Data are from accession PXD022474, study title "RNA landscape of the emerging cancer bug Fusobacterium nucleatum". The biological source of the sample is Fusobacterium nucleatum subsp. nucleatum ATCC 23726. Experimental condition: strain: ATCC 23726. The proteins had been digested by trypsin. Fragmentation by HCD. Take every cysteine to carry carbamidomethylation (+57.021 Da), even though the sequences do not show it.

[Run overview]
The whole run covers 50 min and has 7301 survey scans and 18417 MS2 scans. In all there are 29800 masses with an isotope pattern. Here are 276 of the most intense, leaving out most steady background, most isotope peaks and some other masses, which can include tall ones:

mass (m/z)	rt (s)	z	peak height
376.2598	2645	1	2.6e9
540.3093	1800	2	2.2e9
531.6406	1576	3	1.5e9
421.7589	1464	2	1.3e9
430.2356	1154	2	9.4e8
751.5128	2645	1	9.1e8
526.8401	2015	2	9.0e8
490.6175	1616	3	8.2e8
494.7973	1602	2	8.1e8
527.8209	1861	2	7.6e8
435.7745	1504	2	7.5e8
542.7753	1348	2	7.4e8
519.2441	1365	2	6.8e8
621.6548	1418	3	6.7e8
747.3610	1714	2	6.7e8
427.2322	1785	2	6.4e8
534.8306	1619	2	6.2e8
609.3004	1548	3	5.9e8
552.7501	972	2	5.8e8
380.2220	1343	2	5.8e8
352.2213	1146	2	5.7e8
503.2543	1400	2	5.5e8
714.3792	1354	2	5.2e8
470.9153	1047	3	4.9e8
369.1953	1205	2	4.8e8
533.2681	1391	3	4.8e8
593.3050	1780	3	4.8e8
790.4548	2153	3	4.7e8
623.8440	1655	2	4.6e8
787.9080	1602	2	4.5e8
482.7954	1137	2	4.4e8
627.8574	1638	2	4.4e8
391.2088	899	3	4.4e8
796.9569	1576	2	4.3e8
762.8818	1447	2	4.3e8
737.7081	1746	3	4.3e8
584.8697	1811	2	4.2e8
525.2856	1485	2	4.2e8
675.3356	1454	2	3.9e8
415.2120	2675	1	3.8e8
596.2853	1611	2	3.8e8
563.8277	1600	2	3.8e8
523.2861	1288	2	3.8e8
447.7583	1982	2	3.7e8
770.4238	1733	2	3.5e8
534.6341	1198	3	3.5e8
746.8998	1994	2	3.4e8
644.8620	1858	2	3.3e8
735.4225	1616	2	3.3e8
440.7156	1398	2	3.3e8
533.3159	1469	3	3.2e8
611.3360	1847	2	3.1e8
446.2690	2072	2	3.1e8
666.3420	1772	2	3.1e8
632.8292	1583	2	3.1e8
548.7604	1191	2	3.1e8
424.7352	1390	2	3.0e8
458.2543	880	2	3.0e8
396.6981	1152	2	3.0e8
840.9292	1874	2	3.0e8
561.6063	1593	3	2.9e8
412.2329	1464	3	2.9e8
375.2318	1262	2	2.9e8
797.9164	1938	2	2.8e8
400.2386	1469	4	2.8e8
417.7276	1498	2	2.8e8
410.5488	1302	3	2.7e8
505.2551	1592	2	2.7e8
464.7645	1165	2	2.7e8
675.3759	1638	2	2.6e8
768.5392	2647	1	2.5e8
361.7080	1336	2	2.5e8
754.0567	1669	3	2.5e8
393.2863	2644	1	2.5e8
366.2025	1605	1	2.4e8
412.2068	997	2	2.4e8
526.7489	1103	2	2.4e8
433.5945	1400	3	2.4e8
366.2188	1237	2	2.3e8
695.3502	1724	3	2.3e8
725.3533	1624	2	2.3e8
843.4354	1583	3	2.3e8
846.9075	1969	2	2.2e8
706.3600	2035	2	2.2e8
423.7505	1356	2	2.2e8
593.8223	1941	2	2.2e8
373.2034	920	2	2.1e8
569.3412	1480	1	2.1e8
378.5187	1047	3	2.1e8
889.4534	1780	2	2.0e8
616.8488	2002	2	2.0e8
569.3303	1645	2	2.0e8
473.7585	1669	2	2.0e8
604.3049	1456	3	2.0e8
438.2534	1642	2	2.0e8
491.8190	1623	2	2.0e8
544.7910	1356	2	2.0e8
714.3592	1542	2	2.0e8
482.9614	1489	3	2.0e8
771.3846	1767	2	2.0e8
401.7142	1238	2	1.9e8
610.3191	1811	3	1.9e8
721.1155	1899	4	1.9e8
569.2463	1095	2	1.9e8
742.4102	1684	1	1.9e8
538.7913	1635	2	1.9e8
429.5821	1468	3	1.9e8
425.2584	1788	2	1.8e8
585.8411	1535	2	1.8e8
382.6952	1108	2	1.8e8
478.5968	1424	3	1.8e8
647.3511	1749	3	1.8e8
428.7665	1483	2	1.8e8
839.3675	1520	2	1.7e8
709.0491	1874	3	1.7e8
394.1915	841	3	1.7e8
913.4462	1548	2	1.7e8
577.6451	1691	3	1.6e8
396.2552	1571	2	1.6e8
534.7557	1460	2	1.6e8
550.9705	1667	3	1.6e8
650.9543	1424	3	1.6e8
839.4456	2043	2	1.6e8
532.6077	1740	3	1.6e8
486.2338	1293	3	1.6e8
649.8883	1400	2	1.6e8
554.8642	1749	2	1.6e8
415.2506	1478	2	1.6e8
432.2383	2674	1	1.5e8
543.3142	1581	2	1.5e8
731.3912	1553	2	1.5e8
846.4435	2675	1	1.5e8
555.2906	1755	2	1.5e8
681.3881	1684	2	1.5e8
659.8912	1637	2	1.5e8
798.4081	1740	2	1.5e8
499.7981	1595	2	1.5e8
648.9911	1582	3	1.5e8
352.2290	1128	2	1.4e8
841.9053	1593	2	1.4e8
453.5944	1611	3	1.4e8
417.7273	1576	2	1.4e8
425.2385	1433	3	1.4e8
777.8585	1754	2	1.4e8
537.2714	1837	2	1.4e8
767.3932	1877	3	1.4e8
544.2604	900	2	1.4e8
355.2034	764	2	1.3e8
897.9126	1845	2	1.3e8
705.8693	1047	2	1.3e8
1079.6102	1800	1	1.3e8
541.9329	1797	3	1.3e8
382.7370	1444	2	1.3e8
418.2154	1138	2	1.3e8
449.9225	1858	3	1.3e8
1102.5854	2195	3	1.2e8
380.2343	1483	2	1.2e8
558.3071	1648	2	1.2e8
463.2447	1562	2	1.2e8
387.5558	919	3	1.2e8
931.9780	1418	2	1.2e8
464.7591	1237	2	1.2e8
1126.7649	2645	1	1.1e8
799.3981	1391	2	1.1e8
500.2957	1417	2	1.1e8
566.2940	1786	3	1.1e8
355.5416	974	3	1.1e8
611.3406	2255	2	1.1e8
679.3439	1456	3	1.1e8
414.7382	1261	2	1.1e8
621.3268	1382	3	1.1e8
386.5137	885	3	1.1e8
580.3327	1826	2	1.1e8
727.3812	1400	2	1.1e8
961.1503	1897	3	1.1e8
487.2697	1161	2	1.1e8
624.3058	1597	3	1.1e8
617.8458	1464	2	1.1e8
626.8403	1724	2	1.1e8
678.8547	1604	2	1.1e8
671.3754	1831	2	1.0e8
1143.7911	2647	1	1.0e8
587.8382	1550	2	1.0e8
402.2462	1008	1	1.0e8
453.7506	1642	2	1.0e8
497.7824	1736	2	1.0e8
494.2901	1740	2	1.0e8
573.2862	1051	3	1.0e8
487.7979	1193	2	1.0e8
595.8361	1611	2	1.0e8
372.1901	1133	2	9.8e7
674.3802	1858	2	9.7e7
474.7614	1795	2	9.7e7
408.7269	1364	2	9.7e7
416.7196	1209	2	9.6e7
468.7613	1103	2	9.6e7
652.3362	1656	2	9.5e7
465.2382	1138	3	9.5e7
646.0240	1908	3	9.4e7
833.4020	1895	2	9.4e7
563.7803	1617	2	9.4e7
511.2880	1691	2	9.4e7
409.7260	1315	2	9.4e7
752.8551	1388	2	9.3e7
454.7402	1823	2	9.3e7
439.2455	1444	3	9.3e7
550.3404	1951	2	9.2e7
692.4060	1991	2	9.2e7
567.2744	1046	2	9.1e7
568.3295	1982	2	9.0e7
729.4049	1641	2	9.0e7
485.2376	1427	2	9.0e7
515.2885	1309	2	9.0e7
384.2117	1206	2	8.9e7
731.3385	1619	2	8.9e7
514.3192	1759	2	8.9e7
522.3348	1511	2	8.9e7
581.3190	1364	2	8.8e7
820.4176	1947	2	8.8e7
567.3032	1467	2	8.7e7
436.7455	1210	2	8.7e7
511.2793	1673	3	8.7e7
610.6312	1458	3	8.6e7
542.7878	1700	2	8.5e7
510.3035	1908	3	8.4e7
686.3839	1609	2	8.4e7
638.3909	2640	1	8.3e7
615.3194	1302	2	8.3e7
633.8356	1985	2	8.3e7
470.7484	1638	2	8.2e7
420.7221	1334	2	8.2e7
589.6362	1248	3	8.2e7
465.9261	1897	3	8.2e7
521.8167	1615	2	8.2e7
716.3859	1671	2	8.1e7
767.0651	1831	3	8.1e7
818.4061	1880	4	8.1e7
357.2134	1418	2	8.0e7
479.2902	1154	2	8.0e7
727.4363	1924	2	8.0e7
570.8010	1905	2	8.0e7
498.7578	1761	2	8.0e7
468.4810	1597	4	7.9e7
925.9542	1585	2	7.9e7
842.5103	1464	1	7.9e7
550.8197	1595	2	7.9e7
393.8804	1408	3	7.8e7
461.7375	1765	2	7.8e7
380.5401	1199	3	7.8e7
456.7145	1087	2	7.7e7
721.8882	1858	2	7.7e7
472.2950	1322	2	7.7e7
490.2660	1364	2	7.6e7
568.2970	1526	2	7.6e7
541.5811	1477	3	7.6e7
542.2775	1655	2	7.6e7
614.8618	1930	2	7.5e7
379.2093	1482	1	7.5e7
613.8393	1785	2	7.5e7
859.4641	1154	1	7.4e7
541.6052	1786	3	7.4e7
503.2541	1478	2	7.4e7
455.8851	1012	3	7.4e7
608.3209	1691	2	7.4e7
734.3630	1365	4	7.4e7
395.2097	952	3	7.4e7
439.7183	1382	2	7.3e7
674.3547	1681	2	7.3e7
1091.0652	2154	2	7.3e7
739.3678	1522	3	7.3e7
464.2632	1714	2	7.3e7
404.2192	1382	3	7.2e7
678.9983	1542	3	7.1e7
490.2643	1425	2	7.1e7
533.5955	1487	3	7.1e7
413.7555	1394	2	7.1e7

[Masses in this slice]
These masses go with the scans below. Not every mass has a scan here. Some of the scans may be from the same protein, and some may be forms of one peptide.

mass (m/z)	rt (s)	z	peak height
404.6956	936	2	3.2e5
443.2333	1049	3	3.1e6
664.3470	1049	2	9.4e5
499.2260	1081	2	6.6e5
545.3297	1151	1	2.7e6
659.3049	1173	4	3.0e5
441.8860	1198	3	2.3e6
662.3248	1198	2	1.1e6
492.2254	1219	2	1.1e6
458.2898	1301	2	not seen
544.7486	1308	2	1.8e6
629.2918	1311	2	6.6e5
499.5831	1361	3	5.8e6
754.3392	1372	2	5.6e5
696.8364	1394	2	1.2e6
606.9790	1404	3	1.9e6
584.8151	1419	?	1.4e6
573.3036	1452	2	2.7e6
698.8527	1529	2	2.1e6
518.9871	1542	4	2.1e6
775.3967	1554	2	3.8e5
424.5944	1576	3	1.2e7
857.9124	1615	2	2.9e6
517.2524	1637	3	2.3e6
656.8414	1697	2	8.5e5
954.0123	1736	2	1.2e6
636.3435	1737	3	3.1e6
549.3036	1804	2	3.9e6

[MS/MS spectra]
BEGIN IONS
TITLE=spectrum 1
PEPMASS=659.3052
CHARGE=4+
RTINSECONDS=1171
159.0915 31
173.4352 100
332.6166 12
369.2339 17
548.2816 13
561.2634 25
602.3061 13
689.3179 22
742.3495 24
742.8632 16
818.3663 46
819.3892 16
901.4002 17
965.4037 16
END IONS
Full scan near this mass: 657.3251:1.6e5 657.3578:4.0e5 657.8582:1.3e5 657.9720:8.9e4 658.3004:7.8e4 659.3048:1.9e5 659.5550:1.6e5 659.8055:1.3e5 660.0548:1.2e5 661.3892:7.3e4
Annotation: y4 (561.2634) | y5 +Q (689.3179) | y6 +E (818.3663) | y7 +M(+15.99) (965.4037) | b13++ (742.3495) | y7-CH4SO (901.4002) | imm. W (159.0915)
Candidate: KLKEVHEGQATM(+15.99)DWM(+15.99)EQEQER, fairly high

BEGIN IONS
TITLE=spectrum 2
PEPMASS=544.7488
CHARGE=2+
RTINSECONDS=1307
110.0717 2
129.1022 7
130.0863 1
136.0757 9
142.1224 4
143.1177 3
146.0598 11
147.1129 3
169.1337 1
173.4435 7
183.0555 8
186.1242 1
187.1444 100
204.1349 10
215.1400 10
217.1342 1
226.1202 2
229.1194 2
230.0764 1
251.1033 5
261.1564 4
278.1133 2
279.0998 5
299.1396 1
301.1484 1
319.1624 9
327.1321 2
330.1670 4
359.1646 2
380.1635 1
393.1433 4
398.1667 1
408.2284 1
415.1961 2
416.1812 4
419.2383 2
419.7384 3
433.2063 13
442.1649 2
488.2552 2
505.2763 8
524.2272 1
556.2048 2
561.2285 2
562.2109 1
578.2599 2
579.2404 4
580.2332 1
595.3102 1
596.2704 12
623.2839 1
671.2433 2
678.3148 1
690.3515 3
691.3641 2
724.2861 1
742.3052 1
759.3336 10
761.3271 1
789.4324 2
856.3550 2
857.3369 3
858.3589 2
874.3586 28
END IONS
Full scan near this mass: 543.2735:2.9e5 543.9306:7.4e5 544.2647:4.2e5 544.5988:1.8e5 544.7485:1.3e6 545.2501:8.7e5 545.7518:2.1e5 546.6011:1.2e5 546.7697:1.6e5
Annotation: y1 +K (147.1129) | y2 +G (204.1349) | y3 +D (319.1624) | y4 +N (433.2063) | y5 +Y (596.2704) | y6 +Y (759.3336) | y7 +D (874.3586) | b2 +TI (215.1400) | b3 +D (330.1670) | y1-H2O (129.1022) | y1-NH3 (130.0863) | y2-H2O (186.1242) | y3-H2O (301.1484) | y4-H2O (415.1961) | y4-NH3 (416.1812) | y5-H2O (578.2599) | y5-NH3 (579.2404) | y6-NH3 (742.3052) | y7-H2O (856.3550) | y7-NH3 (857.3369) | a2 (187.1444) | internal ID (229.1194) | internal ND (230.0764) | internal DY-CO (251.1033) | internal YN (278.1133) | internal DY (279.0998) | internal YY-CO (299.1396) | internal YY (327.1321) | internal YND (393.1433) | internal DYY (442.1649) | internal DYYN (556.2048) | imm. Y (136.0757)
Candidate: TIDYYNDGK, high

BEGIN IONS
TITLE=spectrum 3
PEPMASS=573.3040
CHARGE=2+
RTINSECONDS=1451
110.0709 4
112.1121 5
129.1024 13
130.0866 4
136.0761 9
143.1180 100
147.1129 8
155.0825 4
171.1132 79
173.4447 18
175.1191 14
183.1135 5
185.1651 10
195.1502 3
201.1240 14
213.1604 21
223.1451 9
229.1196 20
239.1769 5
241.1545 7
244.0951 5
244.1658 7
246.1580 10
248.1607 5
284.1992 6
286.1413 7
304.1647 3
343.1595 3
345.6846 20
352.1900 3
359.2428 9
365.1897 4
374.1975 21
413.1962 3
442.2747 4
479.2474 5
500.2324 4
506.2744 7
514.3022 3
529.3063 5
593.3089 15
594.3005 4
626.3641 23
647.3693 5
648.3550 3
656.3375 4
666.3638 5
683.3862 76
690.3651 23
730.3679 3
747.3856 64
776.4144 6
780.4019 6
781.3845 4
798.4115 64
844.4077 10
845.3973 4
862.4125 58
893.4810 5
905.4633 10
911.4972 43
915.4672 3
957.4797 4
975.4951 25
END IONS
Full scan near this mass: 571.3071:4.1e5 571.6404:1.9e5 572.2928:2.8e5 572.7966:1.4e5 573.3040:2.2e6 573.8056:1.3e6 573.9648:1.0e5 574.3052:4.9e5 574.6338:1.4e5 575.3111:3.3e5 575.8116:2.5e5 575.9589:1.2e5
Annotation: y1 +R (175.1191) | y2 +A (246.1580) | y3 +I (359.2428) | y4 +M(+15.99) (506.2744) | y5 +S (593.3089) | y6 +P (690.3651) | y6++ (345.6846) | y7 +G (747.3856) | y7++ (374.1975) | y8 +D (862.4125) | y9 +L (975.4951) | b2 +AV (171.1132) | b3 +L (284.1992) | y6-CH4SO (626.3641) | y7-CH4SO (683.3862) | y7-NH3 (730.3679) | y7-H2O++ (365.1897) | y8-CH4SO (798.4115) | y8-H2O (844.4077) | y8-NH3 (845.3973) | y9-CH4SO (911.4972) | y9-H2O (957.4797) | y9-H2O++ (479.2474) | a2 (143.1180) | internal GP (155.0825) | internal VL-CO (185.1651) | internal LD-CO (201.1240) | internal VL (213.1604) | internal LD (229.1196) | internal LDG (286.1413)
Candidate: AVLDGPSM(+15.99)IAR, high

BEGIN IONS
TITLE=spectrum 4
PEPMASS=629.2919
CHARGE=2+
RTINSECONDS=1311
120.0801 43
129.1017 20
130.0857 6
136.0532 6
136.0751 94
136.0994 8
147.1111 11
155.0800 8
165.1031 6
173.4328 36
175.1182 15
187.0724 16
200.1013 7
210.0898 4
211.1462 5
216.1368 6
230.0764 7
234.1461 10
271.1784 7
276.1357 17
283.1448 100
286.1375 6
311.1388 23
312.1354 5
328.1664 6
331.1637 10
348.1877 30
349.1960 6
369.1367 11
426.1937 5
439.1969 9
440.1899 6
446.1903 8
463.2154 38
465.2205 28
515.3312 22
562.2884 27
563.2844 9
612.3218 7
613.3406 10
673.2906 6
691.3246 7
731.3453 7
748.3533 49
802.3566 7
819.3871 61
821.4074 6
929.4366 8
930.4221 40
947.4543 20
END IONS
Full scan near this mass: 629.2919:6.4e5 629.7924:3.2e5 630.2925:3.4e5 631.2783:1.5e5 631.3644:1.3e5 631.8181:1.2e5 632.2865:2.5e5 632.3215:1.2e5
Annotation: y1 +K (147.1111) | y2 +S (234.1461) | y3 +N (348.1877) | y4 +D (463.2154) | y5 +V (562.2884) | y6 +E (691.3246) | y7 +G (748.3533) | y8 +A (819.3871) | y9 +Q (947.4543) | b2 +YF (311.1388) | b3 +Q (439.1969) | y1-H2O (129.1017) | y1-NH3 (130.0857) | y2-H2O (216.1368) | y3-NH3 (331.1637) | y4-NH3 (446.1903) | y8-NH3 (802.3566) | y9-H2O (929.4366) | y9-NH3 (930.4221) | y9-H2O++ (465.2205) | a2 (283.1448) | internal GE (187.0724) | internal QA (200.1013) | internal DN (230.0764) | internal FQ (276.1357) | internal GEV (286.1375) | imm. F (120.0801) | imm. Y (136.0751)
Candidate: YFQAGEVDNSK, high

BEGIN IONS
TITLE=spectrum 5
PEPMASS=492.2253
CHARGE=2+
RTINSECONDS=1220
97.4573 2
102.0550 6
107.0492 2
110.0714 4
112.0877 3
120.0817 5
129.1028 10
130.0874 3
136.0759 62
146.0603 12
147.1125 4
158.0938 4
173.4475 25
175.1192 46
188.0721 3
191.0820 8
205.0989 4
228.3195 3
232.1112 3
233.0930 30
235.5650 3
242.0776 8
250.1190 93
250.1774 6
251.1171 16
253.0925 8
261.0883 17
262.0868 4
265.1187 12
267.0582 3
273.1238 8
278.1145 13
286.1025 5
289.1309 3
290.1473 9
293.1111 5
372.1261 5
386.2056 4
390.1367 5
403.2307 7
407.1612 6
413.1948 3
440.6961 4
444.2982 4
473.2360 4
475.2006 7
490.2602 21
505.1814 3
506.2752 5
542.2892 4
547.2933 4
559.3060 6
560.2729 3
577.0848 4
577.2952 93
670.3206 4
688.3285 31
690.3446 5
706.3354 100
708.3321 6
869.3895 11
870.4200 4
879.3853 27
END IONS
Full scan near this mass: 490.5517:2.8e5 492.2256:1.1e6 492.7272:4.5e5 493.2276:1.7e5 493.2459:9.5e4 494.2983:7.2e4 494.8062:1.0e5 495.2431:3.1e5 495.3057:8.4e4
Annotation: y1 +R (175.1192) | y2 +D (290.1473) | y3 +L (403.2307) | y4 +S (490.2602) | y5 +S (577.2952) | y6 +E (706.3354) | y7 +Y (869.3895) | b2 +NY (278.1145) | b3 +E (407.1612) | y1-NH3 (158.0938) | y2-NH3 (273.1238) | y3-NH3 (386.2056) | y4-NH3 (473.2360) | y5-NH3 (560.2729) | y6-H2O (688.3285) | b2-NH3 (261.0883) | b3-NH3 (390.1367) | a2 (250.1190) | internal YE-CO (265.1187) | internal YE (293.1111) | imm. E (102.0550) | imm. R-NH3 (112.0877) | imm. Y (136.0759)
Candidate: NYESSLDR, high

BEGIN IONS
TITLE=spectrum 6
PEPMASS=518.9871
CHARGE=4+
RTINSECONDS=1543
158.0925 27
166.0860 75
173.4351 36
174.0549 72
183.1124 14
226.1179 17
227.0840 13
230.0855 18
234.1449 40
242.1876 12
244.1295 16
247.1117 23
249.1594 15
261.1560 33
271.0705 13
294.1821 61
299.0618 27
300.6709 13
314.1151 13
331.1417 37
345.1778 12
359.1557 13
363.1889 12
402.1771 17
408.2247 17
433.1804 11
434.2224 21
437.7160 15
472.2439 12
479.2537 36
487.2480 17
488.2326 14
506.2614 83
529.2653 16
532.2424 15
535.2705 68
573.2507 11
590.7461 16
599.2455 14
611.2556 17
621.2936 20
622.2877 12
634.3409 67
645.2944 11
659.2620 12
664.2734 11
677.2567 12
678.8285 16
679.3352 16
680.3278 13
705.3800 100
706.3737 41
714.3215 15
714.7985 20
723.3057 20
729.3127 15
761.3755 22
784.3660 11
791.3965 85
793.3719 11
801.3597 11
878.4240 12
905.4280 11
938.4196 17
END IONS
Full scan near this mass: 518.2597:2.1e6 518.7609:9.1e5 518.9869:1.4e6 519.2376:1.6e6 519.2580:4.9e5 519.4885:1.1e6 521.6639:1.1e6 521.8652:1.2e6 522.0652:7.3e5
Annotation: no ion series assigned
Candidate: not identified

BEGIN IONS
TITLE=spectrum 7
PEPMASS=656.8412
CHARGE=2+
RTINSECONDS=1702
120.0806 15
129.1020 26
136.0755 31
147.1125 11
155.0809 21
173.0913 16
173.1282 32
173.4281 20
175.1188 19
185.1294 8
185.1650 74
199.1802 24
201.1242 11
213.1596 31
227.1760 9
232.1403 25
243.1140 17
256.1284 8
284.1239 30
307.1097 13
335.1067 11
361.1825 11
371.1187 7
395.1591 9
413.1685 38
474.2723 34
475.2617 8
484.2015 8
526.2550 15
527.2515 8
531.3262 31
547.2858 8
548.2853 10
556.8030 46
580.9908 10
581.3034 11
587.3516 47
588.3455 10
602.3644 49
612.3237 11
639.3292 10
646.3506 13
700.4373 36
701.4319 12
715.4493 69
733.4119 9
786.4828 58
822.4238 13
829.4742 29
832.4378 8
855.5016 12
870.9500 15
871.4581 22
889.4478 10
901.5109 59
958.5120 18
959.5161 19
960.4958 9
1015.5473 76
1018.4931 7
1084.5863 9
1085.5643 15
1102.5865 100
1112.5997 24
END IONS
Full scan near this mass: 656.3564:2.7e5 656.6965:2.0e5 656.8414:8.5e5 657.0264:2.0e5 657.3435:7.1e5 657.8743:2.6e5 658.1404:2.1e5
Annotation: y1 +R (175.1188) | y2 +G (232.1403) | y3 +E (361.1825) | y4 +L (474.2723) | y5 +I (587.3516) | y6 +I (700.4373) | y7 +E (829.4742) | y8 +E (958.5120) | y9 +G (1015.5473) | y10 +P (1112.5997) | y10++ (556.8030) | b5 (484.2015) | y10-NH3++ (548.2853) | a2 (173.0913) | internal PGE (284.1239) | internal PGEE (413.1685) | internal PGEEI (526.2550) | y8 iso1 (959.5161)
Candidate: EAPGEEIILEGR, high
Probable second peptide in the scan: LVSNNALAGSVLR (2+, m/z 657.38): b2 (213.1596) | y5 (531.3262) | y6 (602.3644) | y7 (715.4493) | y8 (786.4828)

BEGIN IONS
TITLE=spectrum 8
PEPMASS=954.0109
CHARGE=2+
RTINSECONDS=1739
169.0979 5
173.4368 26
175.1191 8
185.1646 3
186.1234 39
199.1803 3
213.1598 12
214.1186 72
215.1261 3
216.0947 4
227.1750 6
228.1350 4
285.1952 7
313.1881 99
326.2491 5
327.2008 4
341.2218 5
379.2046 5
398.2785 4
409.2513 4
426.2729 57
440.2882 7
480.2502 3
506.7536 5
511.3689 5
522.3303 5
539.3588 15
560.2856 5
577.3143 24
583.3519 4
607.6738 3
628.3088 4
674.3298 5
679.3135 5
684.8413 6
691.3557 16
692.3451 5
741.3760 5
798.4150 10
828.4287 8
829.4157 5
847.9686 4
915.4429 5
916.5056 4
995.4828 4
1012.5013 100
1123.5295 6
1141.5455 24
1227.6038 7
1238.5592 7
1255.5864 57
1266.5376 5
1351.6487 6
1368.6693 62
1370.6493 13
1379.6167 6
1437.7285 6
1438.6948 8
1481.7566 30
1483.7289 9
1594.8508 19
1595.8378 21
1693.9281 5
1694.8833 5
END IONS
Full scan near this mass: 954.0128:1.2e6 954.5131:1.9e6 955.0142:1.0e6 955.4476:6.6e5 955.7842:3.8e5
Annotation: y1 +R (175.1191) | y3 +GF (379.2046) | y4 +T (480.2502) | y5 +P (577.3143) | y6 +N (691.3557) | y8 +SH (915.4429) | y9 +P (1012.5013) | y9++ (506.7536) | y10 +E (1141.5455) | y11 +N (1255.5864) | y12 +L (1368.6693) | y12++ (684.8413) | y13 +I (1481.7566) | y13++ (741.3760) | y14 +L (1594.8508) | y15 +V (1693.9281) | b2 +NV (214.1186) | b3 +V (313.1881) | b4 +L (426.2729) | b5 +I (539.3588) | y5-NH3 (560.2856) | y6-NH3 (674.3298) | y9-NH3 (995.4828) | y10-H2O (1123.5295) | y11-NH3 (1238.5592) | y12-NH3 (1351.6487) | b4-NH3 (409.2513) | b5-NH3 (522.3303) | a2 (186.1234) | a3 (285.1952) | a4 (398.2785) | internal VL-CO (185.1646) | internal LI-CO (199.1803) | internal VL (213.1598) | internal LI (227.1750) | internal LN (228.1350) | internal ILN (341.2218)
Candidate: NVVLILNEPSHNPTGFR, very low; else NVVIILNEPSHNPTGFR, very low; else NVVLIINEPSHNPTGFR, very low

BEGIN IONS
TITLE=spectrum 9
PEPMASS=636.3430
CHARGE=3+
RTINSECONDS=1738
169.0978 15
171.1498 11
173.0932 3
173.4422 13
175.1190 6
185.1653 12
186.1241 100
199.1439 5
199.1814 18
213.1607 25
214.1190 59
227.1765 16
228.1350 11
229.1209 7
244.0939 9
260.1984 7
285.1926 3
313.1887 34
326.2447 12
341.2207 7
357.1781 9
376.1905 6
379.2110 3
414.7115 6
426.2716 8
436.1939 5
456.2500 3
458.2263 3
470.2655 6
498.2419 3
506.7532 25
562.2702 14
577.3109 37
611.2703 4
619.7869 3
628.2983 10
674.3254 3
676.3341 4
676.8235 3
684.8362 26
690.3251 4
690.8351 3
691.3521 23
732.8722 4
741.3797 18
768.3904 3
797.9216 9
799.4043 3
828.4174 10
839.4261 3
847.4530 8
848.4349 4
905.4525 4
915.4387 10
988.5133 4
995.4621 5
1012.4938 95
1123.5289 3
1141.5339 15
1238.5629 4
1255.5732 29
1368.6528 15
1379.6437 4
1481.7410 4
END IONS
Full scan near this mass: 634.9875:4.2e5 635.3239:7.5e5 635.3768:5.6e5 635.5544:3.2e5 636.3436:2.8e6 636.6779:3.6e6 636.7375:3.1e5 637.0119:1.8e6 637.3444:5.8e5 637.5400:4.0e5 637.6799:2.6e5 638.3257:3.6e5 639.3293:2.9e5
Annotation: y1 +R (175.1190) | y3 +GF (379.2110) | y5 +PT (577.3109) | y6 +N (691.3521) | y7 +H (828.4174) | y7++ (414.7115) | y8 +S (915.4387) | y8++ (458.2263) | y9 +P (1012.4938) | y9++ (506.7532) | y10 +E (1141.5339) | y11 +N (1255.5732) | y11++ (628.2983) | y12 +L (1368.6528) | y12++ (684.8362) | y13 +I (1481.7410) | y13++ (741.3797) | y14++ +L (797.9216) | y15++ +V (847.4530) | b2 +NV (214.1190) | b3 +V (313.1887) | b4 +L (426.2716) | y6-NH3 (674.3254) | y9-NH3 (995.4621) | y9-NH3++ (498.2419) | y10-H2O (1123.5289) | y10-H2O++ (562.2702) | y11-NH3 (1238.5629) | y11-NH3++ (619.7869) | y12-NH3++ (676.3341) | y13-NH3++ (732.8722) | a2 (186.1241) | a3 (285.1926) | internal VV-CO (171.1498) | internal VL-CO (185.1653) | internal VV (199.1439) | internal LI-CO (199.1814) | internal VL (213.1607) | internal LI (227.1765) | internal LN (228.1350) | internal NE (244.0939) | internal VLI (326.2447) | internal ILN (341.2207) | internal LNE (357.1781) | internal PSHN (436.1939)
Candidate: NVVLILNEPSHNPTGFR, very low; else NVVIILNEPSHNPTGFR, very low; else NVVLIINEPSHNPTGFR, very low

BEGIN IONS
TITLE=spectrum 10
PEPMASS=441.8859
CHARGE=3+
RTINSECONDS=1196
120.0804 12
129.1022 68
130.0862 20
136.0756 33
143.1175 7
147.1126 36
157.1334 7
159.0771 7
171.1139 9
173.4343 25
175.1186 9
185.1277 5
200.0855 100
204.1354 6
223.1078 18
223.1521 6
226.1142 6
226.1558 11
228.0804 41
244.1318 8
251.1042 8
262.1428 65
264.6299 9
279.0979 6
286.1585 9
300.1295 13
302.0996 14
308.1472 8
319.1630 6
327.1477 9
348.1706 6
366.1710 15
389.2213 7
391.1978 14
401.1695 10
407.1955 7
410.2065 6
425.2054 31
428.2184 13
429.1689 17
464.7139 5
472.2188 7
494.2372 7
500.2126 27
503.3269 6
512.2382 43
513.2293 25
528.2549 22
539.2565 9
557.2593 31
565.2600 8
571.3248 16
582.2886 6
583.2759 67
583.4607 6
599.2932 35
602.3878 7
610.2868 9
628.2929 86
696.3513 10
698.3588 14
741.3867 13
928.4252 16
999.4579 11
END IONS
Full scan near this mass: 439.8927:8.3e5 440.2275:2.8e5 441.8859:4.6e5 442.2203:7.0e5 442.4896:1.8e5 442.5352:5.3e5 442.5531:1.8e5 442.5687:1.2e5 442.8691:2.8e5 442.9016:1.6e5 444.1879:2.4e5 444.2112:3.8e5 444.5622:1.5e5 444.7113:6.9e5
Annotation: y1 +K (147.1126) | y2 +D (262.1428) | y3 +Y (425.2054) | y4 +S (512.2382) | y5 +A (583.2759) | y6 +I (696.3513) | b2 +KP (226.1558) | b4 +SD (428.2184) | b5 +E (557.2593) | b6 +A (628.2929) | b7 +I (741.3867) | y1-H2O (129.1022) | y1-NH3 (130.0862) | y2-H2O (244.1318) | y3-H2O (407.1955) | y5-H2O (565.2600) | b4-H2O (410.2065) | b5-H2O (539.2565) | b6-H2O (610.2868) | internal AI-CO (157.1334) | internal AS (159.0771) | internal AI (185.1277) | internal SY-CO (223.1078) | internal SY (251.1042) | internal YD (279.0979) | imm. Y (136.0756)
Candidate: KPSDEAIASYDK, high

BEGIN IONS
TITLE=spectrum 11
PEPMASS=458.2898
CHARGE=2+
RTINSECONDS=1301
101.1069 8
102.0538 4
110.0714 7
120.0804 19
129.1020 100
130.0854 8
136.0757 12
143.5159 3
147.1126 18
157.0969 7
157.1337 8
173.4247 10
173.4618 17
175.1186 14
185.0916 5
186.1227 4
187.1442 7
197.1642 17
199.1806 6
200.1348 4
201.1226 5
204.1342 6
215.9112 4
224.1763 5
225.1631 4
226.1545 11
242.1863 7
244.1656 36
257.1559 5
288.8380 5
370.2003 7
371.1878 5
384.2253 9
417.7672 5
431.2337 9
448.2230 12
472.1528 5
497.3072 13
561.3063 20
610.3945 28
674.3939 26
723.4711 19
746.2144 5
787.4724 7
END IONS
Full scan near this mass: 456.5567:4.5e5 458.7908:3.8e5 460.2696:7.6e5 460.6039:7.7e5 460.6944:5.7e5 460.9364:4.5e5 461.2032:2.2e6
Annotation: y1 +K (147.1126) | y2 +P (244.1656) | y4 +GM(+15.99) (448.2230) | y5 +I (561.3063) | y6 +L (674.3939) | y7 +L (787.4724) | b2 +KL (242.1863) | y1-H2O (129.1020) | y1-NH3 (130.0854) | y2-H2O (226.1545) | y4-CH4SO (384.2253) | y5-CH4SO (497.3072) | y6-CH4SO (610.3945) | b2-H2O (224.1763) | a1 (101.1069) | internal LIGM(+15.99) (431.2337)
Candidate: KLLIGM(+15.99)PK, high

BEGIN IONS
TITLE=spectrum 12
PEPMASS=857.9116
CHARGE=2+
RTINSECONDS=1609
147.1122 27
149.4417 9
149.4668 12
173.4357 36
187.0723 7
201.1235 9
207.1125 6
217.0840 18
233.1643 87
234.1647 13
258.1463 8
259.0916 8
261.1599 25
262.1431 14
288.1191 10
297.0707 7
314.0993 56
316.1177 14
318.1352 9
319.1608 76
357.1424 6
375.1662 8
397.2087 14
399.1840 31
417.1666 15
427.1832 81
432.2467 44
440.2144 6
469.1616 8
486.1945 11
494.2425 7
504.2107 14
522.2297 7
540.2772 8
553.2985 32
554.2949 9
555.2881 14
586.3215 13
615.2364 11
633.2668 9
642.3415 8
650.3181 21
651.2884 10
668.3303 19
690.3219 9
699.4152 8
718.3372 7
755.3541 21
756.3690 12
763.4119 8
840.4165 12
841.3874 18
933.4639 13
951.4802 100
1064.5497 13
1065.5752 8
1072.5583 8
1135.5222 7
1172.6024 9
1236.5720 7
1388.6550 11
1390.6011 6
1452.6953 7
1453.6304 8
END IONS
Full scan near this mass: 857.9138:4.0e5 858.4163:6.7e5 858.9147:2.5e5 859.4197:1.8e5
Annotation: y1 +K (147.1122) | y3 +YS (397.2087) | y5 +GV (553.2985) | y6 +N(+0.98) (668.3303) | y7 +S (755.3541) | y9 +PV (951.4802) | y10 +I (1064.5497) | b5 (522.2297) | y6-H2O (650.3181) | y6-NH3 (651.2884) | y9-H2O (933.4639) | b4-H2O (375.1662) | b5-H2O (504.2107) | a2 (207.1125) | internal TGE (288.1191)
Candidate: FSTGEEIPVSN(+0.98)GVYSK, high

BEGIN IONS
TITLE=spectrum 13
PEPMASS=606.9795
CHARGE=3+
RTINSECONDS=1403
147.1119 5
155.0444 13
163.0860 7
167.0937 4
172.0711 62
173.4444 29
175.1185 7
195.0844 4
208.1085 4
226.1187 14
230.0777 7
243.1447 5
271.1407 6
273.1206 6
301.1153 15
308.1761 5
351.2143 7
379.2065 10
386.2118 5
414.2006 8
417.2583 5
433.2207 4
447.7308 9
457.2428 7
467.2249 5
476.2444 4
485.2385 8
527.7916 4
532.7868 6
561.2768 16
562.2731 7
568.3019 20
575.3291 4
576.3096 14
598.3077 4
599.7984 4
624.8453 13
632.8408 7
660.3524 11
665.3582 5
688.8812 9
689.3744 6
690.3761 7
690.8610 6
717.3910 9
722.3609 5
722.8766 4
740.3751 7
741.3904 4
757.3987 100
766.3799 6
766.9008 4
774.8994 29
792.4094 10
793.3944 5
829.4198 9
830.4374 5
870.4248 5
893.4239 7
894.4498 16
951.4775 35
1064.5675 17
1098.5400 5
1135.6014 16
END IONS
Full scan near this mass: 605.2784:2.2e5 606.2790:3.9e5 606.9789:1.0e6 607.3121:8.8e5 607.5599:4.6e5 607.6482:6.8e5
Annotation: no ion series assigned
Candidate: unidentified

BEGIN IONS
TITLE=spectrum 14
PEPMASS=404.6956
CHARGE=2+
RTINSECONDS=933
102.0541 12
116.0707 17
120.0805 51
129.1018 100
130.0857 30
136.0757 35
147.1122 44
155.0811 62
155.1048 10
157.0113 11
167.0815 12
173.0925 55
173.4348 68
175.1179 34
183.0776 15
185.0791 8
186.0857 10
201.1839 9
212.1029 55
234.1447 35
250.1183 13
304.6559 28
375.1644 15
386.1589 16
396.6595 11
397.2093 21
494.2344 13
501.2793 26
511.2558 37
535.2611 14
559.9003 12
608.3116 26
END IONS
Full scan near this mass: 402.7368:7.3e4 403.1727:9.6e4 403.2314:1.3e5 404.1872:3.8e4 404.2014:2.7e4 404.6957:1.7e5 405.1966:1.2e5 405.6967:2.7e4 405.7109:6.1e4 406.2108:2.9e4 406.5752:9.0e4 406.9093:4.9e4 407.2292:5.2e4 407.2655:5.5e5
Annotation: y1 +K (147.1122) | y2 +S (234.1447) | y3 +Y (397.2093) | y4 +N (511.2558) | y5 +P (608.3116) | y5++ (304.6559) | y1-H2O (129.1018) | y1-NH3 (130.0857) | y4-NH3 (494.2344) | b2-H2O (183.0776) | a1 (102.0541) | a2 (173.0925) | internal PNY (375.1644) | imm. Y (136.0757)
Candidate: EAPNYSK, fairly high

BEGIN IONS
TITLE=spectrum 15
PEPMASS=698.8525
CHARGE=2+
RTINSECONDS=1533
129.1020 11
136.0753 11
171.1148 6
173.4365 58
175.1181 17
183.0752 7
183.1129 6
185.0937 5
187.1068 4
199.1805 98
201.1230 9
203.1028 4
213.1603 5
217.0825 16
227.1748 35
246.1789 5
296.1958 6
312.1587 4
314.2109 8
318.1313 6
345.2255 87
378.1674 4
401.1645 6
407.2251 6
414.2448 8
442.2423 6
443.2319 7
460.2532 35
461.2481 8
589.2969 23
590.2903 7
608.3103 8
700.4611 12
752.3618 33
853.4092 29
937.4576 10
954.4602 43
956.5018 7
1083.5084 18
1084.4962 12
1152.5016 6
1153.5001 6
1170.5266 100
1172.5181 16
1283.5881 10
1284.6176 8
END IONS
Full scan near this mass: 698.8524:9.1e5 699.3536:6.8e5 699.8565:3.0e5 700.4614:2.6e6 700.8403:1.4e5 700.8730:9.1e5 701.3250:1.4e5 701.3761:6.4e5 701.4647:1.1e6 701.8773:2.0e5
Annotation: y1 +R (175.1181) | y3 +GL (345.2255) | y4 +N(+0.98) (460.2532) | y5 +E (589.2969) | y6 +Y (752.3618) | y7 +T (853.4092) | y8 +T (954.4602) | y9 +E (1083.5084) | y10 +S (1170.5266) | b2 +IL (227.1748) | b3 +S (314.2109) | b8 (937.4576) | y4-H2O (442.2423) | y4-NH3 (443.2319) | y10-H2O (1152.5016) | y10-NH3 (1153.5001) | b3-H2O (296.1958) | a2 (199.1805) | internal GL (171.1148) | internal LS-H2O (183.1129) | internal TT-H2O (185.0937) | internal LS (201.1230) | internal TT (203.1028) | internal SE (217.0825) | internal SET (318.1313) | imm. Y (136.0753)
Candidate: ILSETTYEN(+0.98)GLR, high

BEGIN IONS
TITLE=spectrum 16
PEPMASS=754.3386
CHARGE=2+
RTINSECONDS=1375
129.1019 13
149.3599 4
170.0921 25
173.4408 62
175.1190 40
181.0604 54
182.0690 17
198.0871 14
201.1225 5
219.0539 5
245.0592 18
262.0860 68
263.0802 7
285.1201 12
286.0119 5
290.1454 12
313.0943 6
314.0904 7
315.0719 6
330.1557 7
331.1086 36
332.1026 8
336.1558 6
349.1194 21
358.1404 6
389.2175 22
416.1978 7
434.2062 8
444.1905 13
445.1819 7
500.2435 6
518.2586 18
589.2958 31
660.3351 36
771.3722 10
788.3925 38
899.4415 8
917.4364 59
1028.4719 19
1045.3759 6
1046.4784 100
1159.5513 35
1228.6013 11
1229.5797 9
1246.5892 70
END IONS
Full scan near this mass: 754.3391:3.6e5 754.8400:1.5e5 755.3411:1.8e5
Annotation: y1 +R (175.1190) | y2 +D (290.1454) | y3 +V (389.2175) | y4 +E (518.2586) | y5 +A (589.2958) | y6 +A (660.3351) | y7 +Q (788.3925) | y8 +E (917.4364) | y9 +E (1046.4784) | y10 +I (1159.5513) | y11 +S (1246.5892) | b2 +NM(+15.99) (262.0860) | b3 +S (349.1194) | y4-H2O (500.2435) | y7-NH3 (771.3722) | y9-H2O (1028.4719) | y11-NH3 (1229.5797) | b2-CH4SO (198.0871) | b2-NH3 (245.0592) | b3-CH4SO (285.1201) | b3-H2O (331.1086) | b4-H2O (444.1905) | b4-NH3 (445.1819) | internal SI (201.1225)
Candidate: NM(+15.99)SIEEQAAEVDR, high

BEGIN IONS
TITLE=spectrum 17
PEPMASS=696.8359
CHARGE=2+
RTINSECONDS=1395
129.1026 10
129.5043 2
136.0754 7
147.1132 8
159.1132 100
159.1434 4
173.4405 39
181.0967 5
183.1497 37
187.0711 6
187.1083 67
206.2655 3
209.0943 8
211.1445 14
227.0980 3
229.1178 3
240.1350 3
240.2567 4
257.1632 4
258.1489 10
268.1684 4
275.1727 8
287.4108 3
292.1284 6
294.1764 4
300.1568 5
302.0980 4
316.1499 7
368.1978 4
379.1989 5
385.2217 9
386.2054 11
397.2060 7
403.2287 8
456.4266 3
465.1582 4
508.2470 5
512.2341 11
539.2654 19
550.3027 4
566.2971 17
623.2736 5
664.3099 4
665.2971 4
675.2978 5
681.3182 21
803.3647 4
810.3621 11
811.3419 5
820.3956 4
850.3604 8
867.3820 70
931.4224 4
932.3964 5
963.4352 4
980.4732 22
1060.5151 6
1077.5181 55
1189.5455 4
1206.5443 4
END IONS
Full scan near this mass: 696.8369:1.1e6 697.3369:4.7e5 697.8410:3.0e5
Annotation: y1 +K (147.1132) | y2 +Q (275.1727) | y3 +Q (403.2287) | y4 +Y (566.2971) | y5 +D (681.3182) | y6 +E (810.3621) | y7 +G (867.3820) | y8 +L (980.4732) | y9 +P (1077.5181) | y9++ (539.2654) | y10 +E (1206.5443) | b2 +SV (187.1083) | b3 +E (316.1499) | y1-H2O (129.1026) | y2-NH3 (258.1489) | y3-H2O (385.2217) | y3-NH3 (386.2054) | y7-NH3 (850.3604) | y8-NH3 (963.4352) | y9-NH3 (1060.5151) | y10-NH3 (1189.5455) | a2 (159.1132) | internal PL-CO (183.1497) | internal GE (187.0711) | internal PL (211.1445) | internal VE (229.1178) | internal YQ (292.1284) | internal LGE (300.1568) | internal GED (302.0980) | internal EPLG (397.2060) | internal GEDY (465.1582) | internal PLGED (512.2341) | internal PLGEDY (675.2978) | imm. Y (136.0754)
Candidate: SVEPLGEDYQQK, high

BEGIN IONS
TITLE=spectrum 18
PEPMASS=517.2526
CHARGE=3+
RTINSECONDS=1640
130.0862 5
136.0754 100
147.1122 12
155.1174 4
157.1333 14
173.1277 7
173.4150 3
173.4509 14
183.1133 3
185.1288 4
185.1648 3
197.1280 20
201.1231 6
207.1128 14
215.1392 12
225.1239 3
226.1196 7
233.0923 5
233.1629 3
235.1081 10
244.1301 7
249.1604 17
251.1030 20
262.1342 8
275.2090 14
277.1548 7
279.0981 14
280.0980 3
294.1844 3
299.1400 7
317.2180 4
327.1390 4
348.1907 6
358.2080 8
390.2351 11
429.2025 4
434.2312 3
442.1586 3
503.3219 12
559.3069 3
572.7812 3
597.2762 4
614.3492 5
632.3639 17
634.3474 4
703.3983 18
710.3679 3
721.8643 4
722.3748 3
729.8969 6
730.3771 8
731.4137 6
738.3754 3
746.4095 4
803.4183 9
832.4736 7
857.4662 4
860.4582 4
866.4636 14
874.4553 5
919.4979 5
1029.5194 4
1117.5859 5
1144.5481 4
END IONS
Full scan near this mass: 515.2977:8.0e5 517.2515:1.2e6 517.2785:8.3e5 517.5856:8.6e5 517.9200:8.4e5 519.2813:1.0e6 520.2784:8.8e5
Annotation: y1 +K (147.1122) | y2 +K (275.2090) | y3 +D (390.2351) | y4 +I (503.3219) | y5 +E (632.3639) | y6 +A (703.3983) | y7 +Y (866.4636) | y8 +Y (1029.5194) | y9 +D (1144.5481) | y9++ (572.7812) | y1-NH3 (130.0862) | y5-H2O (614.3492) | b2-H2O (225.1239) | a2 (215.1392) | internal YA-CO (207.1128) | internal YA (235.1081) | internal DK (244.1301) | internal LY-CO (249.1604) | internal YD-CO (251.1030) | internal LY (277.1548) | internal YD (279.0981) | internal YDY (442.1586) | imm. Y (136.0754)
Candidate: ELYDYYAEIDKK, high

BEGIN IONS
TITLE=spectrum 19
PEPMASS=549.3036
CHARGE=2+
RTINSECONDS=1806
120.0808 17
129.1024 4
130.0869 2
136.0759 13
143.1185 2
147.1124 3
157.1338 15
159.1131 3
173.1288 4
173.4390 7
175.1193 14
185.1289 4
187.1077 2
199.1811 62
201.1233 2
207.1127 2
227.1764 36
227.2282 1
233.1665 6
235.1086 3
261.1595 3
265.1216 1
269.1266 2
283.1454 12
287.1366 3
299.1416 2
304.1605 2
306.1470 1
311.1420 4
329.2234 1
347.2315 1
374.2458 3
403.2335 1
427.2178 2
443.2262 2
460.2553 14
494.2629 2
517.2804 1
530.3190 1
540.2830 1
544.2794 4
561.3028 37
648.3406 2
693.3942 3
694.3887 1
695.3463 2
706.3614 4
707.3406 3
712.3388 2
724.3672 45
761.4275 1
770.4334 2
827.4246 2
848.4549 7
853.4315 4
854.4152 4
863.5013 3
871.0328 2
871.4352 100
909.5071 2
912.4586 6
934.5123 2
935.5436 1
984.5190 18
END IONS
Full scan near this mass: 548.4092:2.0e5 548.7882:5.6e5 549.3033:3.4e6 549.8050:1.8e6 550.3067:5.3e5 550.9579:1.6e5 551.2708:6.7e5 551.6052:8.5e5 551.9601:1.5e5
Annotation: y1 +R (175.1193) | y2 +E (304.1605) | y3 +V (403.2335) | y4 +G (460.2553) | y5 +T (561.3028) | y6 +Y (724.3672) | y7 +F (871.4352) | y8 +L (984.5190) | b2 +IL (227.1764) | b3 +F (374.2458) | y2-NH3 (287.1366) | y4-NH3 (443.2262) | y5-NH3 (544.2794) | y6-H2O (706.3614) | y6-NH3 (707.3406) | y7-H2O (853.4315) | y7-NH3 (854.4152) | y7-H2O++ (427.2178) | a2 (199.1811) | internal LF-CO (233.1665) | internal LF (261.1595) | internal YT (265.1216) | internal FY-CO (283.1454) | internal FY (311.1420) | imm. F (120.0808) | imm. Y (136.0759)
Candidate: ILFYTGVER, high

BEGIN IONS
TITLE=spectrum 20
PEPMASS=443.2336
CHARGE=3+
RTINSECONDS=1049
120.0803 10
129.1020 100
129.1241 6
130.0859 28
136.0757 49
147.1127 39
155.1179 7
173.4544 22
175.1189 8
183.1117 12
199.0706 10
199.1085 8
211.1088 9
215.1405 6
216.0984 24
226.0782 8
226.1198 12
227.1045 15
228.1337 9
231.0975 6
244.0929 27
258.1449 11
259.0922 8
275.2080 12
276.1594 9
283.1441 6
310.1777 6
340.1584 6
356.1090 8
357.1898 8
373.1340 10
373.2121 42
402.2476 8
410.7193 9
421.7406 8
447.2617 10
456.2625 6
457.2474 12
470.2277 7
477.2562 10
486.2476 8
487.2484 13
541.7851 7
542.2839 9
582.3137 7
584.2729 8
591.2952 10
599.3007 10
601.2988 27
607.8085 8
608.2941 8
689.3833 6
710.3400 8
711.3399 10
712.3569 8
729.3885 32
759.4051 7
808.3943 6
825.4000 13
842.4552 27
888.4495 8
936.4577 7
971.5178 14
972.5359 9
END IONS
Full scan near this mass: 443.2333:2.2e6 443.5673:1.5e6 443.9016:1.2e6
Annotation: y1 +K (147.1127) | y2 +E (276.1594) | y3 +P (373.2121) | y4 +N (487.2484) | y5 +N (601.2988) | y6 +K (729.3885) | y7++ +L (421.7406) | y8 +E (971.5178) | y10++ +NE (607.8085) | b2 +IN (228.1337) | b5 +EEL (599.3007) | b10++ (591.2952) | y1-H2O (129.1020) | y1-NH3 (130.0859) | y2-H2O (258.1449) | y4-NH3 (470.2277) | y5-NH3 (584.2729) | y6-NH3 (712.3569) | y8-H2O++ (477.2562) | y9-H2O++ (541.7851) | b2-NH3 (211.1088) | internal KNN (357.1898) | internal NEE (373.1340) | y9-H2O++ iso1 (542.2839)
Candidate: INEELKNNPEK, high

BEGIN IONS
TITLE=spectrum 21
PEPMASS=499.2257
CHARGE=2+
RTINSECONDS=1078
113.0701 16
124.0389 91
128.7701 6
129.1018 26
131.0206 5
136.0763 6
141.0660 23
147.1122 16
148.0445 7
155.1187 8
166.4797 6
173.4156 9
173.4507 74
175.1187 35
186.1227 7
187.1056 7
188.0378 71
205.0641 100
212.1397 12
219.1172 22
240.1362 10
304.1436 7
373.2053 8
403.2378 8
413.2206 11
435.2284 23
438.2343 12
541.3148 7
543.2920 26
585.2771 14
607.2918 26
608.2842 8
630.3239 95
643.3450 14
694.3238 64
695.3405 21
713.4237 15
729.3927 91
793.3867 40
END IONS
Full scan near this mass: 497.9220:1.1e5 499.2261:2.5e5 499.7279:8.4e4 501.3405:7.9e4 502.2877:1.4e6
Annotation: y1 +R (175.1187) | y3 +ID (403.2378) | y5 +GM(+15.99) (607.2918) | y5++ (304.1436) | y6 +S (694.3238) | y7 +V (793.3867) | b2 +GM(+15.99) (205.0641) | y5-CH4SO (543.2920) | y6-CH4SO (630.3239) | y7-CH4SO (729.3927) | b2-CH4SO (141.0660) | b3-CH4SO (240.1362)
Candidate: GM(+15.99)VSGM(+15.99)IDR, high

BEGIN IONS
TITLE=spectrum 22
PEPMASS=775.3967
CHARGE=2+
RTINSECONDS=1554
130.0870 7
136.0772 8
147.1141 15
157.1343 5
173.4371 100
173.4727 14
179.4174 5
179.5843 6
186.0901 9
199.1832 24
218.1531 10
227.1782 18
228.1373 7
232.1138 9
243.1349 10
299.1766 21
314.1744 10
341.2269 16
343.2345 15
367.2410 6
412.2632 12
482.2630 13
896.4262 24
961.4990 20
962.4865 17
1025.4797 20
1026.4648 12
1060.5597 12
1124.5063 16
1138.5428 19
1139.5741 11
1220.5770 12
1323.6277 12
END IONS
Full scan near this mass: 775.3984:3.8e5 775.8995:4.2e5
Annotation: y1 +K (147.1141) | y2 +A (218.1531) | y4 +TY (482.2630) | y8 (896.4262) | y9 +E (1025.4797) | y10 +L (1138.5428) | y12 +NA (1323.6277) | b2 +IL (227.1782) | b3 +N (341.2269) | b4 +A (412.2632) | y1-NH3 (130.0870) | a2 (199.1832) | internal LNA (299.1766) | internal ALE (314.1744) | imm. Y (136.0772)
Candidate: ILNALEGNNETYAK, fairly high

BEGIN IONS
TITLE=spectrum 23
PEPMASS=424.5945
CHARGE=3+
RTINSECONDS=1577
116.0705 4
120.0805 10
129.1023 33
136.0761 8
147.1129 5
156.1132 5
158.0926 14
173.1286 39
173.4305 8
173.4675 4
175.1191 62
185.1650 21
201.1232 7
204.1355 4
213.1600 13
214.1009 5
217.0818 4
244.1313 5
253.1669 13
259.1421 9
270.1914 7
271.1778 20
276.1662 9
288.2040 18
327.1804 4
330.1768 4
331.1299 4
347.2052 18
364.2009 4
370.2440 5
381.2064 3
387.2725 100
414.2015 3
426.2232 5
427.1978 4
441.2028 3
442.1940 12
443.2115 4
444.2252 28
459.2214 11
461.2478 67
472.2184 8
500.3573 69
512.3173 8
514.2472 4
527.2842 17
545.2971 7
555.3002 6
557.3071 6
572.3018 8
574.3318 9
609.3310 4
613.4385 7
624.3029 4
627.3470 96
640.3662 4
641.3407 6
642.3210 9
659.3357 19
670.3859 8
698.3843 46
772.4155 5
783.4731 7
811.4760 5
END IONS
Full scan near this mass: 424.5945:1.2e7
Annotation: y1 +R (175.1191) | y2 +I (288.2040) | y3 +V (387.2725) | y4 +I (500.3573) | y5 +I (613.4385) | b2 +SI (201.1232) | b5 +KDT (545.2971) | b6 +N (659.3357) | b6++ (330.1768) | b7 +I (772.4155) | y1-NH3 (158.0926) | y2-H2O (270.1914) | y2-NH3 (271.1778) | y3-NH3 (370.2440) | b5-H2O (527.2842) | b6-NH3 (642.3210) | a2 (173.1286) | internal IV-CO (185.1650) | internal IV (213.1600) | internal DT (217.0818) | internal KD (244.1313) | internal KDTN (459.2214)
Candidate: SIKDTNIIVIR, high

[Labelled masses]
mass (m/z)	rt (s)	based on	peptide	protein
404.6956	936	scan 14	EAPNYSK	guaB
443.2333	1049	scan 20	INEELKNNPEK	MORN repeat protein (D5RAX6)
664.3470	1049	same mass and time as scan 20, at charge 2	INEELKNNPEK	MORN repeat protein (D5RAX6)
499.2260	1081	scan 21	GM(+15.99)VSGM(+15.99)IDR	fusA
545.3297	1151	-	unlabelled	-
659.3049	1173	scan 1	KLKEVHEGQATM(+15.99)DWM(+15.99)EQEQER	fusA
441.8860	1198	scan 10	KPSDEAIASYDK	mglB
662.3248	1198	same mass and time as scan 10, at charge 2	KPSDEAIASYDK	mglB
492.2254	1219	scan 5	NYESSLDR	pepF
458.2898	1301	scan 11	KLLIGM(+15.99)PK	Aminotransferase (D5RC12)
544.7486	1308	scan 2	TIDYYNDGK	MORN repeat protein (D5RAX6)
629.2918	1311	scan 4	YFQAGEVDNSK	guaB
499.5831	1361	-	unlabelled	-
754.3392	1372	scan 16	NM(+15.99)SIEEQAAEVDR	guaB
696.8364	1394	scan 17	SVEPLGEDYQQK	pepF
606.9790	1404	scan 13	unlabelled	-
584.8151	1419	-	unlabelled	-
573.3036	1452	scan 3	AVLDGPSM(+15.99)IAR	MORN repeat protein (D5RAX6)
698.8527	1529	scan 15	ILSETTYEN(+0.98)GLR	MORN repeat protein (D5RAX6)
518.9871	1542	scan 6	unlabelled	-
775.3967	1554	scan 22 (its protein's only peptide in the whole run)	ILNALEGNNETYAK	nifJ (rests on one peptide)
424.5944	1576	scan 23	SIKDTNIIVIR	Aminotransferase (D5RC12)
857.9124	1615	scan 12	FSTGEEIPVSN(+0.98)GVYSK	pepF
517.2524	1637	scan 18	ELYDYYAEIDKK	MORN repeat protein (D5RAX6)
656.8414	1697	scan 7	EAPGEEIILEGR	guaB
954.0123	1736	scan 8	NVVLILNEPSHNPTGFR (I or L uncertain)	Aminotransferase (D5RC12)
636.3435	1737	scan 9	NVVLILNEPSHNPTGFR (I or L uncertain)	Aminotransferase (D5RC12)
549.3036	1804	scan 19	ILFYTGVER	fusA

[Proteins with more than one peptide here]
- Scans 1, 19 and 21: 3 peptides of Elongation factor G (fusA, Q8R602). These scans cover residues 30-59 and 629-637 of its 693 residues.
- Scans 2, 3, 15, 18 and 20: 5 peptides of MORN repeat protein (HMPREF0397_0361, D5RAX6). These scans cover residues 28-50, 95-105, 176-184 and 315-326 of its 355 residues.
- Scans 4, 7, 14 and 16: 4 peptides of Inosine-5'-monophosphate dehydrogenase (guaB, D5RBF8). These scans cover residues 74-86, 369-380, 402-412 and 481-487 of its 487 residues.
- Scans 5, 12 and 17: 3 peptides of Oligopeptidase F (pepF, D5REC7). These scans cover residues 185-200, 248-255 and 325-336 of its 600 residues.
- Scans 8, 9, 11 and 23: 3 peptides of Aminotransferase (HMPREF0397_0747, D5RC12). These scans cover residues 179-195, 210-220 and 240-247 of its 415 residues.